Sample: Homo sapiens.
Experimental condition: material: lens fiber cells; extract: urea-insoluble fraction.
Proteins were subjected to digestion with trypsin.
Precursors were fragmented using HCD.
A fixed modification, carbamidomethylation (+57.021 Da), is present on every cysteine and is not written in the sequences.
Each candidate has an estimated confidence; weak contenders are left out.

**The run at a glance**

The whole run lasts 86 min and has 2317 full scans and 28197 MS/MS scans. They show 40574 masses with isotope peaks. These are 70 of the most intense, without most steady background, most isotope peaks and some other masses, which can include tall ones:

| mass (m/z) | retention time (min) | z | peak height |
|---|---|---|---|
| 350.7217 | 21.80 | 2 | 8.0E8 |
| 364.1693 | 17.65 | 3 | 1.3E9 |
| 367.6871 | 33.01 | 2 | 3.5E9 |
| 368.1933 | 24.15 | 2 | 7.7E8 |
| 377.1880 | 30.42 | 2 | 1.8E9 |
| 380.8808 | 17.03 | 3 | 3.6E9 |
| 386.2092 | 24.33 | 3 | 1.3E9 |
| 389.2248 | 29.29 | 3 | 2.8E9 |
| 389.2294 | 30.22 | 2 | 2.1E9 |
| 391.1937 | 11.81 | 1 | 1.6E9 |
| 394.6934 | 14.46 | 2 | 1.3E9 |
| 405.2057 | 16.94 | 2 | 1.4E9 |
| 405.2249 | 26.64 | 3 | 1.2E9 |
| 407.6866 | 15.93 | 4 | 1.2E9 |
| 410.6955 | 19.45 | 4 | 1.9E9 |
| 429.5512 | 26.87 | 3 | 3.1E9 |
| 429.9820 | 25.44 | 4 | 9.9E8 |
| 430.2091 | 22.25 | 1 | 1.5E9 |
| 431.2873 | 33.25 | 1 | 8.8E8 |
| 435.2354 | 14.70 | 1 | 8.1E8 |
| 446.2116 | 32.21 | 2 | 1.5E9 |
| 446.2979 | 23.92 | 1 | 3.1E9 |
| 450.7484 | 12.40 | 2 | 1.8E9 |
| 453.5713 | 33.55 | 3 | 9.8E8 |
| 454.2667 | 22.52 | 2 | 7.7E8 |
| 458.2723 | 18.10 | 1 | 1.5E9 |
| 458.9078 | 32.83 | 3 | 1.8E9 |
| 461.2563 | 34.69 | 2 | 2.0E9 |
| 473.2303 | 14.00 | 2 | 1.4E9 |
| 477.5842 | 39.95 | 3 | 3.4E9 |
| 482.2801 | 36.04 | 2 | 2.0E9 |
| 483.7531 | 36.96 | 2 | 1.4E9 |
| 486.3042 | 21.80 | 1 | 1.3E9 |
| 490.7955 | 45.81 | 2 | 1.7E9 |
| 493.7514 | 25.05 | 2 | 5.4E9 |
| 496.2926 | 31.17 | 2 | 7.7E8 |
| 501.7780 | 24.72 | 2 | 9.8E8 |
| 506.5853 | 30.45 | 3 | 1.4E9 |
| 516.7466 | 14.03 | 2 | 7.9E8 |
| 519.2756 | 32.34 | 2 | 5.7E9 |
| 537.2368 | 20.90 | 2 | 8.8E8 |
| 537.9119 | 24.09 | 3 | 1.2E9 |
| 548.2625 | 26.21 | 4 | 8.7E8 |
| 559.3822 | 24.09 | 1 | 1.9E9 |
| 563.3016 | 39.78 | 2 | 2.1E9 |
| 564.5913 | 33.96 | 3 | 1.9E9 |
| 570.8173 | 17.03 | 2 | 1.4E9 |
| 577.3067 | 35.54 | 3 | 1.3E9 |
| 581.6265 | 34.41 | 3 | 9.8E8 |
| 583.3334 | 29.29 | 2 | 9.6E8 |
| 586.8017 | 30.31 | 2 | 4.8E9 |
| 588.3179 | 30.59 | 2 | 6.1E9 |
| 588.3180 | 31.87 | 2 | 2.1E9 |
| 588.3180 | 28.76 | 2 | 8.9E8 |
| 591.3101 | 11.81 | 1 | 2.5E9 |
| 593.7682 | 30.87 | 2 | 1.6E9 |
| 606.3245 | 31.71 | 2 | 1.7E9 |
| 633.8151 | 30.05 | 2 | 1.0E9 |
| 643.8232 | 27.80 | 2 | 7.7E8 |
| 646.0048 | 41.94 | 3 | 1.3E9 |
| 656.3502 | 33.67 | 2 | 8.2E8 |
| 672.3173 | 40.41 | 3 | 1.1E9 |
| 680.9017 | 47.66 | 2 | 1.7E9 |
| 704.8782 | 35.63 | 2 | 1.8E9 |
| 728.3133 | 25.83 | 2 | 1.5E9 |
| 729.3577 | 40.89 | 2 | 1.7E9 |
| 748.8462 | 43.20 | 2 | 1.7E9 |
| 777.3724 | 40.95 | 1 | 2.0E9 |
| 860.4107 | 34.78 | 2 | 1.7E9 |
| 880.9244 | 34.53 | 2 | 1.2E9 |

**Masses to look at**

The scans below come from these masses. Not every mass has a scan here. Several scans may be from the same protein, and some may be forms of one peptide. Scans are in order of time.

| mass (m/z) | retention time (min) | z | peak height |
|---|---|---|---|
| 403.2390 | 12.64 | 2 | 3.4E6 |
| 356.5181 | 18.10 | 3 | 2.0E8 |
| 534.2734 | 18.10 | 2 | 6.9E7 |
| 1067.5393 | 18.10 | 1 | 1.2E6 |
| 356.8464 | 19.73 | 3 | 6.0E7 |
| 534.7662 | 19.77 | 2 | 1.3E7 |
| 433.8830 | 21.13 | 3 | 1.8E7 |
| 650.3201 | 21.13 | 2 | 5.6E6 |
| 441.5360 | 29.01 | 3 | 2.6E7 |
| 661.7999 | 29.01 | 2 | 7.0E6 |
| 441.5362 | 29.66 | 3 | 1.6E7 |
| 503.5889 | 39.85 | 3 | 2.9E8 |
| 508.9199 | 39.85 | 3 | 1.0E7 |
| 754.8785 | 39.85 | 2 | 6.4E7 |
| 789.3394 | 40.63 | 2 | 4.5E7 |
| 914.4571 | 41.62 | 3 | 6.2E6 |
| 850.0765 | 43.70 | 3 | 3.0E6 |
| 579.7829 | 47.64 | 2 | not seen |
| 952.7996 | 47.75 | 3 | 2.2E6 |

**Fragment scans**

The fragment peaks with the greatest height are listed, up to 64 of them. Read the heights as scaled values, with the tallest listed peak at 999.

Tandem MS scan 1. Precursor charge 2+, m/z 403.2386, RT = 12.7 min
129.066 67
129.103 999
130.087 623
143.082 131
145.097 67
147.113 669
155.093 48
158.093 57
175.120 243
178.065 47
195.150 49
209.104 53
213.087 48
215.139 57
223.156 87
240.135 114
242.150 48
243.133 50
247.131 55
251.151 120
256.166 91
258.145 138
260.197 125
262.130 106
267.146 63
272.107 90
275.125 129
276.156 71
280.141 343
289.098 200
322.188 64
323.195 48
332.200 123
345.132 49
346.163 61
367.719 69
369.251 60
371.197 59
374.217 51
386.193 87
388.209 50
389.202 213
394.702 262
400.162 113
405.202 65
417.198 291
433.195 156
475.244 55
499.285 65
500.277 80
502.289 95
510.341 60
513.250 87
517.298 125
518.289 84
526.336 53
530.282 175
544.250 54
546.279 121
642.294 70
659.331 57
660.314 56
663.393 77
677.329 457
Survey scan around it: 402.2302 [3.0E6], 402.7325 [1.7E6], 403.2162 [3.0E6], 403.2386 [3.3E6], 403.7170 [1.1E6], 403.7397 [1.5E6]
Proposed peptide: AAHH(ox)IIK (likely)
Source protein: Lactase-like protein (LCTL, Q6UWM7), if the peptide is right
Annotation: 147.113 (y1 +K), 260.197 (y2 +I), 526.336 (y4 +H(ox)I), 663.393 (y5 +H), 332.200 (y5^2), 367.719 (y6^2 +A), 143.082 (b2 +AA), 280.141 (b3 +H), 433.195 (b4 +H(ox)), 546.279 (b5 +I), 129.103 (y1-H2O), 130.087 (y1-NH3), 262.130 (b3-H2O), 405.202 (a4), 475.244 (internal AHH(ox)I)

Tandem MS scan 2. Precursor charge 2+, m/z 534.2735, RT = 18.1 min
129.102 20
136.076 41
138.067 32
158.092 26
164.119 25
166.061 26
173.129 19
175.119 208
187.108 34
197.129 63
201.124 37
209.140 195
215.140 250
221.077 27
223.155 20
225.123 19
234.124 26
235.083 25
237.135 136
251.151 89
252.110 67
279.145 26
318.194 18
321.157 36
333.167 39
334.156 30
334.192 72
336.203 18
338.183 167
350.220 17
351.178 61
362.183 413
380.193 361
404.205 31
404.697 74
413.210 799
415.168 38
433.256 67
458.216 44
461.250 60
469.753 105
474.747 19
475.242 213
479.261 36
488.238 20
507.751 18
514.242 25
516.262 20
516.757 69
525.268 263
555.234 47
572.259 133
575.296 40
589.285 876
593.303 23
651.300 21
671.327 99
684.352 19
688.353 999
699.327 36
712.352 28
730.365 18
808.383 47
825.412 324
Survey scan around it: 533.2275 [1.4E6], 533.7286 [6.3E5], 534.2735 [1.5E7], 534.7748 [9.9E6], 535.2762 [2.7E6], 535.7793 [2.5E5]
Proposed peptide: ELHVNHYR (near certain)
Source protein: Lactase-like protein (LCTL, Q6UWM7)
Annotation: 175.119 (y1 +R), 338.183 (y2 +Y), 475.242 (y3 +H), 589.285 (y4 +N), 688.353 (y5 +V), 825.412 (y6 +H), 413.210 (y6^2), 469.753 (y7^2 +L), 380.193 (b3 +ELH), 479.261 (b4 +V), 593.303 (b5 +N), 730.365 (b6 +H), 158.092 (y1-NH3), 321.157 (y2-NH3), 458.216 (y3-NH3), 572.259 (y4-NH3), 671.327 (y5-NH3), 808.383 (y6-NH3), 404.697 (y6-NH3^2), 225.123 (b2-H2O), 362.183 (b3-H2O), 461.250 (b4-H2O), 575.296 (b5-H2O), 712.352 (b6-H2O), 215.140 (a2), 525.268 (p-H2O^2), 209.140 (internal HV-CO), 223.155 (internal LH-CO), 237.135 (internal HV), 251.151 (internal LH), 252.110 (internal NH), 350.220 (internal LHV), 351.178 (internal HVN), 488.238 (internal HVNH), 514.242 (internal VNHY), 136.076 (imm. Y)

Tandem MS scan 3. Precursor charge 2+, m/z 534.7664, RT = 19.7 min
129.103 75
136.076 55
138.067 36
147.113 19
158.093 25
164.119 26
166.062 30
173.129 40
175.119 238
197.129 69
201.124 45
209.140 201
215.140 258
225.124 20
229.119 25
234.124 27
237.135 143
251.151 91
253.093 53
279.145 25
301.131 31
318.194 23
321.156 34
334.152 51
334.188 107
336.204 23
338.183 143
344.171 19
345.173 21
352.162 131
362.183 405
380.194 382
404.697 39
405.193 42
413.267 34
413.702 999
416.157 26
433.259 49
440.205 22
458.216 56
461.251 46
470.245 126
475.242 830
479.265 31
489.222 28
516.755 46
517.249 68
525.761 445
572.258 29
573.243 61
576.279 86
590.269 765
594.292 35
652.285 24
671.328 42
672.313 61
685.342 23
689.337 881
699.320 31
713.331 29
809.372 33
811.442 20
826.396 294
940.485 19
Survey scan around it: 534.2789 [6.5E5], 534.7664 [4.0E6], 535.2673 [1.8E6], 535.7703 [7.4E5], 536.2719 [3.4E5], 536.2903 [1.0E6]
Relative to scan 2, this peptide measures about 0.99 Da heavier. Shared peaks include scan 2's b3, b4, y1, y2 and y3. Shifted by that mass, divided by the ion's charge: scan 2's b5 to 594.292, y4 to 590.269, y5 to 689.337, y6 to 826.396, y6^2 to 413.702.
Proposed peptide: ELHVN(deam)HYR (near certain)
Source protein: Lactase-like protein (LCTL, Q6UWM7)
Annotation: 175.119 (y1 +R), 338.183 (y2 +Y), 475.242 (y3 +H), 590.269 (y4 +N(deam)), 689.337 (y5 +V), 345.173 (y5^2), 826.396 (y6 +H), 413.702 (y6^2), 470.245 (y7^2 +L), 380.194 (b3 +ELH), 479.265 (b4 +V), 594.292 (b5 +N(deam)), 158.093 (y1-NH3), 321.156 (y2-NH3), 458.216 (y3-NH3), 572.258 (y4-H2O), 573.243 (y4-NH3), 672.313 (y5-NH3), 809.372 (y6-NH3), 405.193 (y6-NH3^2), 225.124 (b2-H2O), 362.183 (b3-H2O), 461.251 (b4-H2O), 576.279 (b5-H2O), 713.331 (b6-H2O), 215.140 (a2), 525.761 (p-H2O^2), 209.140 (internal HV-CO), 237.135 (internal HV), 251.151 (internal LH), 253.093 (internal N(deam)H), 301.131 (internal HY), 352.162 (internal HVN(deam)), 416.157 (internal N(deam)HY), 489.222 (internal HVN(deam)H), 136.076 (imm. Y)

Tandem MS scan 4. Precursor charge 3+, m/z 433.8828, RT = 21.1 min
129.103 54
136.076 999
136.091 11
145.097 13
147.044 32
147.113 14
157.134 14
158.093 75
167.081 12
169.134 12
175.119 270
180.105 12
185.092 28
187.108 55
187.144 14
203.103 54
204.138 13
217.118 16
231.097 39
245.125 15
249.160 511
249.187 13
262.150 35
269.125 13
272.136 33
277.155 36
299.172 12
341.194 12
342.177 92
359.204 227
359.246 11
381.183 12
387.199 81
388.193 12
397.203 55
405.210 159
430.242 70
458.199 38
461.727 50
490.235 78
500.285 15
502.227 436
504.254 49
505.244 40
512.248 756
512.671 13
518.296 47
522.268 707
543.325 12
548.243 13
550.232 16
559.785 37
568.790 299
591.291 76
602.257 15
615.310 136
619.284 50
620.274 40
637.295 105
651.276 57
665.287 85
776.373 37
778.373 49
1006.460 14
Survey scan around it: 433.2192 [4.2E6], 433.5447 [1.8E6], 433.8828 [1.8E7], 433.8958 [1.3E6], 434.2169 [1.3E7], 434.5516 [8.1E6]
Proposed peptide: YITERN(deam)YPSR (near certain)
Source protein: Lactase-like protein (LCTL, Q6UWM7)
Annotation: 175.119 (y1 +R), 262.150 (y2 +S), 359.204 (y3 +P), 180.105 (y3^2), 522.268 (y4 +Y), 637.295 (y5 +N(deam)), 397.203 (y6^2 +R), 461.727 (y7^2 +E), 512.248 (y8^2 +T), 568.790 (y9^2 +I), 277.155 (b2 +YI), 778.373 (b6), 158.093 (y1-NH3), 245.125 (y2-NH3), 341.194 (y3-H2O), 342.177 (y3-NH3), 504.254 (y4-H2O), 505.244 (y4-NH3), 619.284 (y5-H2O), 620.274 (y5-NH3), 776.373 (y6-NH3), 388.193 (y6-H2O^2), 1006.460 (y8-NH3), 559.785 (y9-H2O^2), 249.160 (a2), 167.081 (internal PS-H2O), 185.092 (internal PS), 203.103 (internal TE-CO), 231.097 (internal TE), 272.136 (internal RN(deam)), 387.199 (internal TER), 500.285 (internal ITER), 502.227 (internal TERN(deam)), 136.076 (imm. Y)

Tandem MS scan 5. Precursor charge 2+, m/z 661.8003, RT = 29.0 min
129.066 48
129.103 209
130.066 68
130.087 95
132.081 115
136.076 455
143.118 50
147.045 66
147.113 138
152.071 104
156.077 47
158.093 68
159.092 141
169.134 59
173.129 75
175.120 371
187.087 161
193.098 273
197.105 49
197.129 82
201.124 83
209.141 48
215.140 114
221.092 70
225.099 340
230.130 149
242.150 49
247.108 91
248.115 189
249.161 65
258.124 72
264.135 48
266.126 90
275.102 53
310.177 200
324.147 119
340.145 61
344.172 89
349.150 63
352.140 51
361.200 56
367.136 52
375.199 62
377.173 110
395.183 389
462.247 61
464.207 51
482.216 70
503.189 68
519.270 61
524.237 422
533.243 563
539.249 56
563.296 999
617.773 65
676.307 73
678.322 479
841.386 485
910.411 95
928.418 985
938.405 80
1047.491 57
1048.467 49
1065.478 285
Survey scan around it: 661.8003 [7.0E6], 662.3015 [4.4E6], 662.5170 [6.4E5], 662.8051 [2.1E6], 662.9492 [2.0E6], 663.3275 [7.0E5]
Proposed peptide: AWHSYN(deam)TTWR (near certain)
Source protein: Lactase-like protein (LCTL, Q6UWM7)
Annotation: 175.120 (y1 +R), 361.200 (y2 +W), 462.247 (y3 +T), 563.296 (y4 +T), 678.322 (y5 +N(deam)), 841.386 (y6 +Y), 928.418 (y7 +S), 1065.478 (y8 +H), 533.243 (y8^2), 258.124 (b2 +AW), 395.183 (b3 +H), 482.216 (b4 +S), 158.093 (y1-NH3), 344.172 (y2-NH3), 910.411 (y7-H2O), 524.237 (y8-H2O^2), 617.773 (y9-NH3^2), 377.173 (b3-H2O), 464.207 (b4-H2O), 230.130 (a2), 197.105 (internal HS-CO), 225.099 (internal HS), 324.147 (internal WH), 503.189 (internal HSYN(deam)), 136.076 (imm. Y), 159.092 (imm. W)

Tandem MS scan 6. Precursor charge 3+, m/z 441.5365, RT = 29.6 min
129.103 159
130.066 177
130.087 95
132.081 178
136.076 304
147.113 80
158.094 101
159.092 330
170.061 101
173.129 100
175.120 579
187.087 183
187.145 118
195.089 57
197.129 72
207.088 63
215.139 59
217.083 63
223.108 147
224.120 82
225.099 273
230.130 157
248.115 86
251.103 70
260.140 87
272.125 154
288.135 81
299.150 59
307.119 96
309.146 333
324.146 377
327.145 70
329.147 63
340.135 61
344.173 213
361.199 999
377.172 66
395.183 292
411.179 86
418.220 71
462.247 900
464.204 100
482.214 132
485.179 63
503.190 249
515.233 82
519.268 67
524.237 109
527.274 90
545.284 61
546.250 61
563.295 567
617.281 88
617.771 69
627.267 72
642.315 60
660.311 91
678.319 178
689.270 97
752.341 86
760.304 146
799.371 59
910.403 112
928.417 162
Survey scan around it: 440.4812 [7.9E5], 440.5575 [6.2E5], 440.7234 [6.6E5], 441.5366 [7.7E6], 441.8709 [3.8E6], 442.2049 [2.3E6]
The same neutral mass as scan 5, at another charge. The peaks in common include scan 5's b3, b4, y1, y2, y3, y4, y5 and y7.
Proposed peptide: AWHSYN(deam)TTWR (near certain)
Source protein: Lactase-like protein (LCTL, Q6UWM7)
Annotation: 175.120 (y1 +R), 361.199 (y2 +W), 462.247 (y3 +T), 563.295 (y4 +T), 678.319 (y5 +N(deam)), 928.417 (y7 +SY), 395.183 (b3 +AWH), 482.214 (b4 +S), 760.304 (b6 +YN(deam)), 158.094 (y1-NH3), 344.173 (y2-NH3), 545.284 (y4-H2O), 660.311 (y5-H2O), 910.403 (y7-H2O), 524.237 (y8-H2O^2), 617.281 (y9-H2O^2), 617.771 (y9-NH3^2), 377.172 (b3-H2O), 464.204 (b4-H2O), 627.267 (b5-H2O), 230.130 (a2), 207.088 (internal HS-H2O), 217.083 (internal N(deam)T), 223.108 (internal SY-CO), 225.099 (internal HS), 251.103 (internal SY), 260.140 (internal TW-CO), 288.135 (internal TW), 324.146 (internal WH), 411.179 (internal WHS), 503.190 (internal HSYN(deam)), 136.076 (imm. Y), 159.092 (imm. W)

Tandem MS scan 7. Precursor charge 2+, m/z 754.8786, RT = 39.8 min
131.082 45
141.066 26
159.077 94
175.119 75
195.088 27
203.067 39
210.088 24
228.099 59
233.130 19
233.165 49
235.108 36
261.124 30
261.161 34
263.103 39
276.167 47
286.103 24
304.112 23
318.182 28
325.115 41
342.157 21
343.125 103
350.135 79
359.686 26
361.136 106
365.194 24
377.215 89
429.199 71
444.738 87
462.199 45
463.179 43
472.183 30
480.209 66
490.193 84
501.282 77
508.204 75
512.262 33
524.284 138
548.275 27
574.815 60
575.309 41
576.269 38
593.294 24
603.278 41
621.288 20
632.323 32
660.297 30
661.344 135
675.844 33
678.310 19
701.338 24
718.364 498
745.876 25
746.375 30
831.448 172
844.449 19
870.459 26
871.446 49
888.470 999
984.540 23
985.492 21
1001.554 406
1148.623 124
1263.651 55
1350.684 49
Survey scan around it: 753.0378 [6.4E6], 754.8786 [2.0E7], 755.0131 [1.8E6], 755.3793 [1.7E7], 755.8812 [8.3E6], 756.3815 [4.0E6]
Proposed peptide: GTSDFLGLGHFTTR (near certain)
Source protein: Lactase-like protein (LCTL, Q6UWM7)
Annotation: 175.119 (y1 +R), 276.167 (y2 +T), 377.215 (y3 +T), 524.284 (y4 +F), 661.344 (y5 +H), 718.364 (y6 +G), 831.448 (y7 +L), 888.470 (y8 +G), 444.738 (y8^2), 1001.554 (y9 +L), 501.282 (y9^2), 1148.623 (y10 +F), 574.815 (y10^2), 1263.651 (y11 +D), 632.323 (y11^2), 1350.684 (y12 +S), 675.844 (y12^2), 159.077 (b2 +GT), 361.136 (b4 +SD), 508.204 (b5 +F), 621.288 (b6 +L), 678.310 (b7 +G), 701.338 (y6-NH3), 870.459 (y8-H2O), 871.446 (y8-NH3), 141.066 (b2-H2O), 228.099 (b3-H2O), 343.125 (b4-H2O), 490.193 (b5-H2O), 603.278 (b6-H2O), 660.297 (b7-H2O), 131.082 (a2), 480.209 (a5), 593.294 (a6), 745.876 (p-H2O^2), 195.088 (internal GH), 203.067 (internal SD), 233.165 (internal FL-CO), 235.108 (internal DF-CO), 261.161 (internal FL), 263.103 (internal DF), 318.182 (internal FLG), 342.157 (internal GHF), 350.135 (internal SDF), 365.194 (internal GLGH), 746.375 (p-H2O^2 13C)

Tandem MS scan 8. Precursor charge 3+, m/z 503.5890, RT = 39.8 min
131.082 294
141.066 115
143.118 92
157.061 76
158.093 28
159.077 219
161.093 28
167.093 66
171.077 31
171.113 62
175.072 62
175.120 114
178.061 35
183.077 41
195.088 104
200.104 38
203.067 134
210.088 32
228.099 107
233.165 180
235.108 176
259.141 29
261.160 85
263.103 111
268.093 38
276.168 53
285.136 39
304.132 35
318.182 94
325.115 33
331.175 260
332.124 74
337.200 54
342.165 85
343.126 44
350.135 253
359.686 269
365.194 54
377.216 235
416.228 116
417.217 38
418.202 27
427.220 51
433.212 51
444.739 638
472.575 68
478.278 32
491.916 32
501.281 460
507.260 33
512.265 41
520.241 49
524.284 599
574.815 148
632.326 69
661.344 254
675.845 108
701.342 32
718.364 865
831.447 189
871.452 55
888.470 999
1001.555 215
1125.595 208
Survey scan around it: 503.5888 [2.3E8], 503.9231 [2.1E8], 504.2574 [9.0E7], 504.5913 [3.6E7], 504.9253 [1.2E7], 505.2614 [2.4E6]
Same neutral mass as scan 7, at another charge and at about the same time. Shared peaks include that scan's y7, y8, y8^2, y9, y9^2, y10^2, y11^2 and y12^2.
Proposed peptide: GTSDFLGLGHFTTR (near certain)
Source protein: Lactase-like protein (LCTL, Q6UWM7)
Annotation: 175.120 (y1 +R), 276.168 (y2 +T), 377.216 (y3 +T), 524.284 (y4 +F), 661.344 (y5 +H), 331.175 (y5^2), 718.364 (y6 +G), 359.686 (y6^2), 831.447 (y7 +L), 416.228 (y7^2), 888.470 (y8 +G), 444.739 (y8^2), 1001.555 (y9 +L), 501.281 (y9^2), 574.815 (y10^2 +F), 632.326 (y11^2 +D), 675.845 (y12^2 +S), 159.077 (b2 +GT), 158.093 (y1-NH3), 259.141 (y2-NH3), 507.260 (y4-NH3), 701.342 (y6-NH3), 871.452 (y8-NH3), 141.066 (b2-H2O), 228.099 (b3-H2O), 343.126 (b4-H2O), 131.082 (a2), 143.118 (internal LG-CO), 167.093 (internal GH-CO), 171.113 (internal LG), 175.072 (internal SD-CO), 195.088 (internal GH), 203.067 (internal SD), 233.165 (internal FL-CO), 235.108 (internal DF-CO), 261.160 (internal FL), 263.103 (internal DF), 285.136 (internal HF), 318.182 (internal FLG), 332.124 (internal SDF-H2O), 350.135 (internal SDF), 365.194 (internal GLGH), 433.212 (internal DFLG)

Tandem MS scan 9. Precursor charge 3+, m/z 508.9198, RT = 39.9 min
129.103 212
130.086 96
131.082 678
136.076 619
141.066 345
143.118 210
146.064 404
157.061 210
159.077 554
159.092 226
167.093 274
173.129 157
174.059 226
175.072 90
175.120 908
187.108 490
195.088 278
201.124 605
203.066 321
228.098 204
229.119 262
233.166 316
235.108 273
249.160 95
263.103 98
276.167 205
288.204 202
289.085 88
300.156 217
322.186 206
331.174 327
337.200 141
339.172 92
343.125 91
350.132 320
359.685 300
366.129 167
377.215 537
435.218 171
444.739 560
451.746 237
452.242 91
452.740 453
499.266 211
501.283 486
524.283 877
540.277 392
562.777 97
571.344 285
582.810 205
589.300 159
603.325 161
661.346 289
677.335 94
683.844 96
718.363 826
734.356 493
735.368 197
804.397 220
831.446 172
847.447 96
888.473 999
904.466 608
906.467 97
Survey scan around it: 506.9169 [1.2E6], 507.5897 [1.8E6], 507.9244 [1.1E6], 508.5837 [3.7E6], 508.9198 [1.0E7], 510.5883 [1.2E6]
Proposed peptide: none found

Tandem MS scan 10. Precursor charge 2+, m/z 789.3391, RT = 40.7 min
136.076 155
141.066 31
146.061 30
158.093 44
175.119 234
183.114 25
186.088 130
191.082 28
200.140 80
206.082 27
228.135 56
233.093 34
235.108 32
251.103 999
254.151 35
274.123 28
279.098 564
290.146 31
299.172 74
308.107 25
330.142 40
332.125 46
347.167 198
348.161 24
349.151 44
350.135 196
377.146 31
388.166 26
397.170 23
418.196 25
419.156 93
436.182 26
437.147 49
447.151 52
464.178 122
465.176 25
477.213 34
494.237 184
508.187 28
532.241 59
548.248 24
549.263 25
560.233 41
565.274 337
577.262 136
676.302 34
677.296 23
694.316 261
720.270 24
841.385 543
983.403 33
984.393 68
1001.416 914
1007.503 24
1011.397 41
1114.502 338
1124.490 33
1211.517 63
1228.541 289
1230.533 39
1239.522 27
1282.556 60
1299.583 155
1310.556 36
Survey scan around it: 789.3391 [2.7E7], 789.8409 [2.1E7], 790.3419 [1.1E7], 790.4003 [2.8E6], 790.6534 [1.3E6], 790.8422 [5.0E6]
Proposed peptide: DYANLCFEAFGDR (near certain)
Source protein: Lactase-like protein (LCTL, Q6UWM7)
Annotation: 175.119 (y1 +R), 290.146 (y2 +D), 347.167 (y3 +G), 494.237 (y4 +F), 565.274 (y5 +A), 694.316 (y6 +E), 841.385 (y7 +F), 1001.416 (y8 +C), 1114.502 (y9 +L), 1228.541 (y10 +N), 1299.583 (y11 +A), 279.098 (b2 +DY), 350.135 (b3 +A), 464.178 (b4 +N), 577.262 (b5 +L), 158.093 (y1-NH3), 330.142 (y3-NH3), 477.213 (y4-NH3), 548.248 (y5-NH3), 676.302 (y6-H2O), 677.296 (y6-NH3), 983.403 (y8-H2O), 984.393 (y8-NH3), 1211.517 (y10-NH3), 1282.556 (y11-NH3), 332.125 (b3-H2O), 447.151 (b4-NH3), 560.233 (b5-NH3), 720.270 (b6-NH3), 251.103 (a2), 436.182 (a4), 186.088 (internal AN), 200.140 (internal NL-CO), 228.135 (internal NL), 235.108 (internal YA), 274.123 (internal LC), 299.172 (internal ANL), 308.107 (internal CF), 349.151 (internal YAN), 388.166 (internal NLC), 437.147 (internal CFE), 508.187 (internal CFEA), 136.076 (imm. Y)

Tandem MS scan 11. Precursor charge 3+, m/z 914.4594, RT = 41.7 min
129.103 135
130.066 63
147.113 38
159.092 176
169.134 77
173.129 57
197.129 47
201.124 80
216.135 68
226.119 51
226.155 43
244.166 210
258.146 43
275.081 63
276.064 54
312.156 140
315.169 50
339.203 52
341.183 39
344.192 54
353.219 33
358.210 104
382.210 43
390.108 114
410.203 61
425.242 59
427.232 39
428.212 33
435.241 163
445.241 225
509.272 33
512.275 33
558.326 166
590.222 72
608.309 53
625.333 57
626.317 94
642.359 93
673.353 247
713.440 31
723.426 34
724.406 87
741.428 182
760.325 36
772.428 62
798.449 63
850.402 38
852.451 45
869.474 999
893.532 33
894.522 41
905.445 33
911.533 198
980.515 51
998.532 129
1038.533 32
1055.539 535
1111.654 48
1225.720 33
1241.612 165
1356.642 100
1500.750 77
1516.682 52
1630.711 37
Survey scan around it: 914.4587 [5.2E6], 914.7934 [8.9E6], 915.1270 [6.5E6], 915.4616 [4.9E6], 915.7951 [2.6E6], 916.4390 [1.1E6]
Proposed peptide: SKQQGLVGISLNCDWGEPVDISNPK (near certain)
Source protein: Lactase-like protein (LCTL, Q6UWM7)
Annotation: 147.113 (y1 +K), 244.166 (y2 +P), 358.210 (y3 +N), 445.241 (y4 +S), 558.326 (y5 +I), 673.353 (y6 +D), 772.428 (y7 +V), 869.474 (y8 +P), 435.241 (y8^2), 1055.539 (y10 +GE), 1241.612 (y11 +W), 1356.642 (y12 +D), 1516.682 (y13 +C), 1630.711 (y14 +N), 216.135 (b2 +SK), 344.192 (b3 +Q), 642.359 (b6 +QGL), 741.428 (b7 +V), 798.449 (b8 +G), 911.533 (b9 +I), 1111.654 (b11 +SL), 1500.750 (b14 +NCD), 129.103 (y1-H2O), 226.155 (y2-H2O), 341.183 (y3-NH3), 427.232 (y4-H2O), 428.212 (y4-NH3), 852.451 (y8-NH3), 980.515 (y9-H2O), 625.333 (b6-NH3), 724.406 (b7-NH3), 169.134 (internal PV-CO), 173.129 (internal IS-CO), 197.129 (internal PV), 201.124 (internal IS), 258.146 (internal GIS), 275.081 (internal NC), 276.064 (internal CD), 312.156 (internal PVD), 315.169 (internal SLN), 390.108 (internal NCD), 425.242 (internal PVDI), 512.275 (internal PVDIS), 626.317 (internal PVDISN), 159.092 (imm. W)

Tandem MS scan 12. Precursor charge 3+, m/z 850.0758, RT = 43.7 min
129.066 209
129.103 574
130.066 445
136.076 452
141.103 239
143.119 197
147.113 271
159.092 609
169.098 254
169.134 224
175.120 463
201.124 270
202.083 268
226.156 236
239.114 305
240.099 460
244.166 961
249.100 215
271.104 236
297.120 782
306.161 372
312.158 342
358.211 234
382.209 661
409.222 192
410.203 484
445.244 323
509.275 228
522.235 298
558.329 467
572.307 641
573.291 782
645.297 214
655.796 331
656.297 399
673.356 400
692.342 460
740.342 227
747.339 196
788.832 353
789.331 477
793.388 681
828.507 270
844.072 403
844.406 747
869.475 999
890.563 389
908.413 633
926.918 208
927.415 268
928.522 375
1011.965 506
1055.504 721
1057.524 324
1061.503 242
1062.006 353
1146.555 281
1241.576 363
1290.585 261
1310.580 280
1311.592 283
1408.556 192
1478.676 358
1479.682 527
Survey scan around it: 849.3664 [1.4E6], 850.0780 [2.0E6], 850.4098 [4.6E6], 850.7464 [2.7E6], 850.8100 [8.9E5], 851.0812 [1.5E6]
Against scan 11, this peptide measures about 193.15 Da lighter. Shared peaks include that scan's y1, y2, y3, y4, y5, y6 and y8.
Proposed peptide: QQGLVGISLNCDWGEPVDISNPK with a sodium ion in place of a proton (+21.982 Da); the site is not settled (very likely)
Source protein: Lactase-like protein (LCTL, Q6UWM7)
Annotation: 147.113 (y1 +K), 244.166 (y2 +P), 358.211 (y3 +N), 445.244 (y4 +S), 558.329 (y5 +I), 673.356 (y6 +D), 869.475 (y8 +PV), 926.918 (y16^2), 1011.965 (y18^2 +GI), 1061.503 (y19^2 +V), 1146.555 (y21^2 +GL), 129.103 (y1-H2O), 226.156 (y2-H2O), 239.114 (b2-H2O), 240.099 (b2-NH3), 297.120 (b3-NH3), 409.222 (b4-H2O), 410.203 (b4-NH3), 509.275 (b5-NH3), 844.072 (p-H2O^3), 844.406 (p-NH3^3), 312.158 (internal PVD), 159.092 (imm. W), 927.415 (y16^2 13C), 1062.006 (y19^2 13C)

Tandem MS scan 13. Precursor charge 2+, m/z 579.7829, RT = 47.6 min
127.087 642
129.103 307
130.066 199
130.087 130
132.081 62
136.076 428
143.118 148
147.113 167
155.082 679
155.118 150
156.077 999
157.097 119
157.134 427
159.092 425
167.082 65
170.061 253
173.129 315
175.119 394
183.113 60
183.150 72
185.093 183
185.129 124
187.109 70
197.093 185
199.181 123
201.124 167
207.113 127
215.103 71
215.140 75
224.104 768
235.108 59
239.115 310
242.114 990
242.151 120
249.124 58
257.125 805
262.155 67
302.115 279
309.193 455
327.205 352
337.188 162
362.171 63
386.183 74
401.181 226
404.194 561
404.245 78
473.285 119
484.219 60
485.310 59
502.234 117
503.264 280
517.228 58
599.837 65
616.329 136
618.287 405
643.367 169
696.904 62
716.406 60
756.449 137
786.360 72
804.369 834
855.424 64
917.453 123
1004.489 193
Proposed peptide: GPSIWDVFTH (near certain)
Source protein: Lactase-like protein (LCTL, Q6UWM7)
Annotation: 156.077 (y1 +H), 257.125 (y2 +T), 404.194 (y3 +F), 503.264 (y4 +V), 618.287 (y5 +D), 804.369 (y6 +W), 917.453 (y7 +I), 1004.489 (y8 +S), 155.082 (b2 +GP), 242.114 (b3 +S), 239.115 (y2-H2O), 386.183 (y3-H2O), 786.360 (y6-H2O), 224.104 (b3-H2O), 337.188 (b4-H2O), 127.087 (a2), 157.097 (internal PS-CO), 167.082 (internal PS-H2O), 173.129 (internal SI-CO), 183.113 (internal SI-H2O), 185.093 (internal PS), 187.109 (internal DV-CO), 201.124 (internal SI), 215.103 (internal DV), 249.124 (internal FT), 302.115 (internal WD), 362.171 (internal DVF), 401.181 (internal WDV), 502.234 (internal SIWD), 159.092 (imm. W)

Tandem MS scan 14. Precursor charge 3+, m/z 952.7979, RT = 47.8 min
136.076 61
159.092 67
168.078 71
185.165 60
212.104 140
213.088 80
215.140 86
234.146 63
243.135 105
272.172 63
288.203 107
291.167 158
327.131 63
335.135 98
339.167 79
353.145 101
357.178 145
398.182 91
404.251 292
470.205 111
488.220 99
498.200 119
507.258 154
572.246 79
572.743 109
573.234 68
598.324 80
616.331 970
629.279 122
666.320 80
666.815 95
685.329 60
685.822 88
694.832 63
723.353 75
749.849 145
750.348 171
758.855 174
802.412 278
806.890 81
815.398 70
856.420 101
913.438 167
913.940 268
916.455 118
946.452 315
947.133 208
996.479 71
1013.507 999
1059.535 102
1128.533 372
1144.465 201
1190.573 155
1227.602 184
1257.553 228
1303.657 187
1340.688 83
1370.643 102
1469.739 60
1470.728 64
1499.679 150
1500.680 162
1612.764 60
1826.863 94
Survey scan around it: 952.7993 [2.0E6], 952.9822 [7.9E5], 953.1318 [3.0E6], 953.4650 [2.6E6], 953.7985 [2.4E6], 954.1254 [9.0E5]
Proposed peptide: QGPSYQNDRDLIELVDPNWPDLGSK (very likely)
Source protein: Lactase-like protein (LCTL, Q6UWM7)
Annotation: 234.146 (y2 +SK), 291.167 (y3 +G), 404.251 (y4 +L), 616.331 (y6 +PD), 802.412 (y7 +W), 916.455 (y8 +N), 1013.507 (y9 +P), 507.258 (y9^2), 1128.533 (y10 +D), 1227.602 (y11 +V), 1340.688 (y12 +L), 1469.739 (y13 +E), 758.855 (b13^2), 815.398 (b14^2 +L), 598.324 (y6-H2O), 996.479 (y9-NH3), 168.078 (b2-H2O), 353.145 (b4-NH3), 1144.465 (b10-NH3), 572.246 (b10-H2O^2), 572.743 (b10-NH3^2), 1257.553 (b11-NH3), 629.279 (b11-NH3^2), 1370.643 (b12-NH3), 685.329 (b12-H2O^2), 685.822 (b12-NH3^2), 1499.679 (b13-NH3), 749.849 (b13-H2O^2), 750.348 (b13-NH3^2), 1612.764 (b14-NH3), 806.890 (b14-NH3^2), 856.420 (b15-NH3^2), 1826.863 (b16-NH3), 913.438 (b16-H2O^2), 913.940 (b16-NH3^2), 947.133 (p-NH3^3), 212.104 (internal PN), 213.088 (internal DP), 215.140 (internal IE-CO), 243.135 (internal IE), 327.131 (internal DPN), 398.182 (internal PNW), 136.076 (imm. Y), 159.092 (imm. W), 1500.680 (b13-NH3 13C)

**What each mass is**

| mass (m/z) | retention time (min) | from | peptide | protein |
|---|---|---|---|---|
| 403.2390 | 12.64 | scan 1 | AAHH(ox)IIK (uncertain) | LCTL, if the peptide is right |
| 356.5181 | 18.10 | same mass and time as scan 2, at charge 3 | ELHVNHYR | LCTL |
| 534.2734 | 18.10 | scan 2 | ELHVNHYR | LCTL |
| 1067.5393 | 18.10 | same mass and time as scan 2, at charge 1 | ELHVNHYR | LCTL |
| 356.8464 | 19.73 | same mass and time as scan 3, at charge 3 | ELHVN(deam)HYR | LCTL |
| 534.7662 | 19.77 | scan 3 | ELHVN(deam)HYR | LCTL |
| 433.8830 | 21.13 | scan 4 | YITERN(deam)YPSR | LCTL |
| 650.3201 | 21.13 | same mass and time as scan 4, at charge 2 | YITERN(deam)YPSR | LCTL |
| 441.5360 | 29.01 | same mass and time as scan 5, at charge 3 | AWHSYN(deam)TTWR | LCTL |
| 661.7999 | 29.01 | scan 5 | AWHSYN(deam)TTWR | LCTL |
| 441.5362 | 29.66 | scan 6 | AWHSYN(deam)TTWR | LCTL |
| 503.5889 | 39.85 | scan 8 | GTSDFLGLGHFTTR | LCTL |
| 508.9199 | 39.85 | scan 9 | unknown | - |
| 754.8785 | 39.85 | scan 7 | GTSDFLGLGHFTTR | LCTL |
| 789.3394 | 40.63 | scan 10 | DYANLCFEAFGDR | LCTL |
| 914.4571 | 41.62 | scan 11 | SKQQGLVGISLNCDWGEPVDISNPK | LCTL |
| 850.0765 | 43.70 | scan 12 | QQGLVGISLNCDWGEPVDISNPK, carrying a sodium ion in place of a proton (+21.982 Da) at an undetermined site | LCTL |
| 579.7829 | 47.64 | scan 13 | GPSIWDVFTH | LCTL |
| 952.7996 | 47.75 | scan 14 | QGPSYQNDRDLIELVDPNWPDLGSK | LCTL |

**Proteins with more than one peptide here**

- Scans 2, 3, 4, 5, 6, 7, 8, 10, 11, 12, 13 and 14: 9 peptides of Lactase-like protein (LCTL, Q6UWM7). These scans cover residues 62-71, 102-109, 180-192, 240-274 and 334-382 of its 567 residues. Scan 1 may belong here too.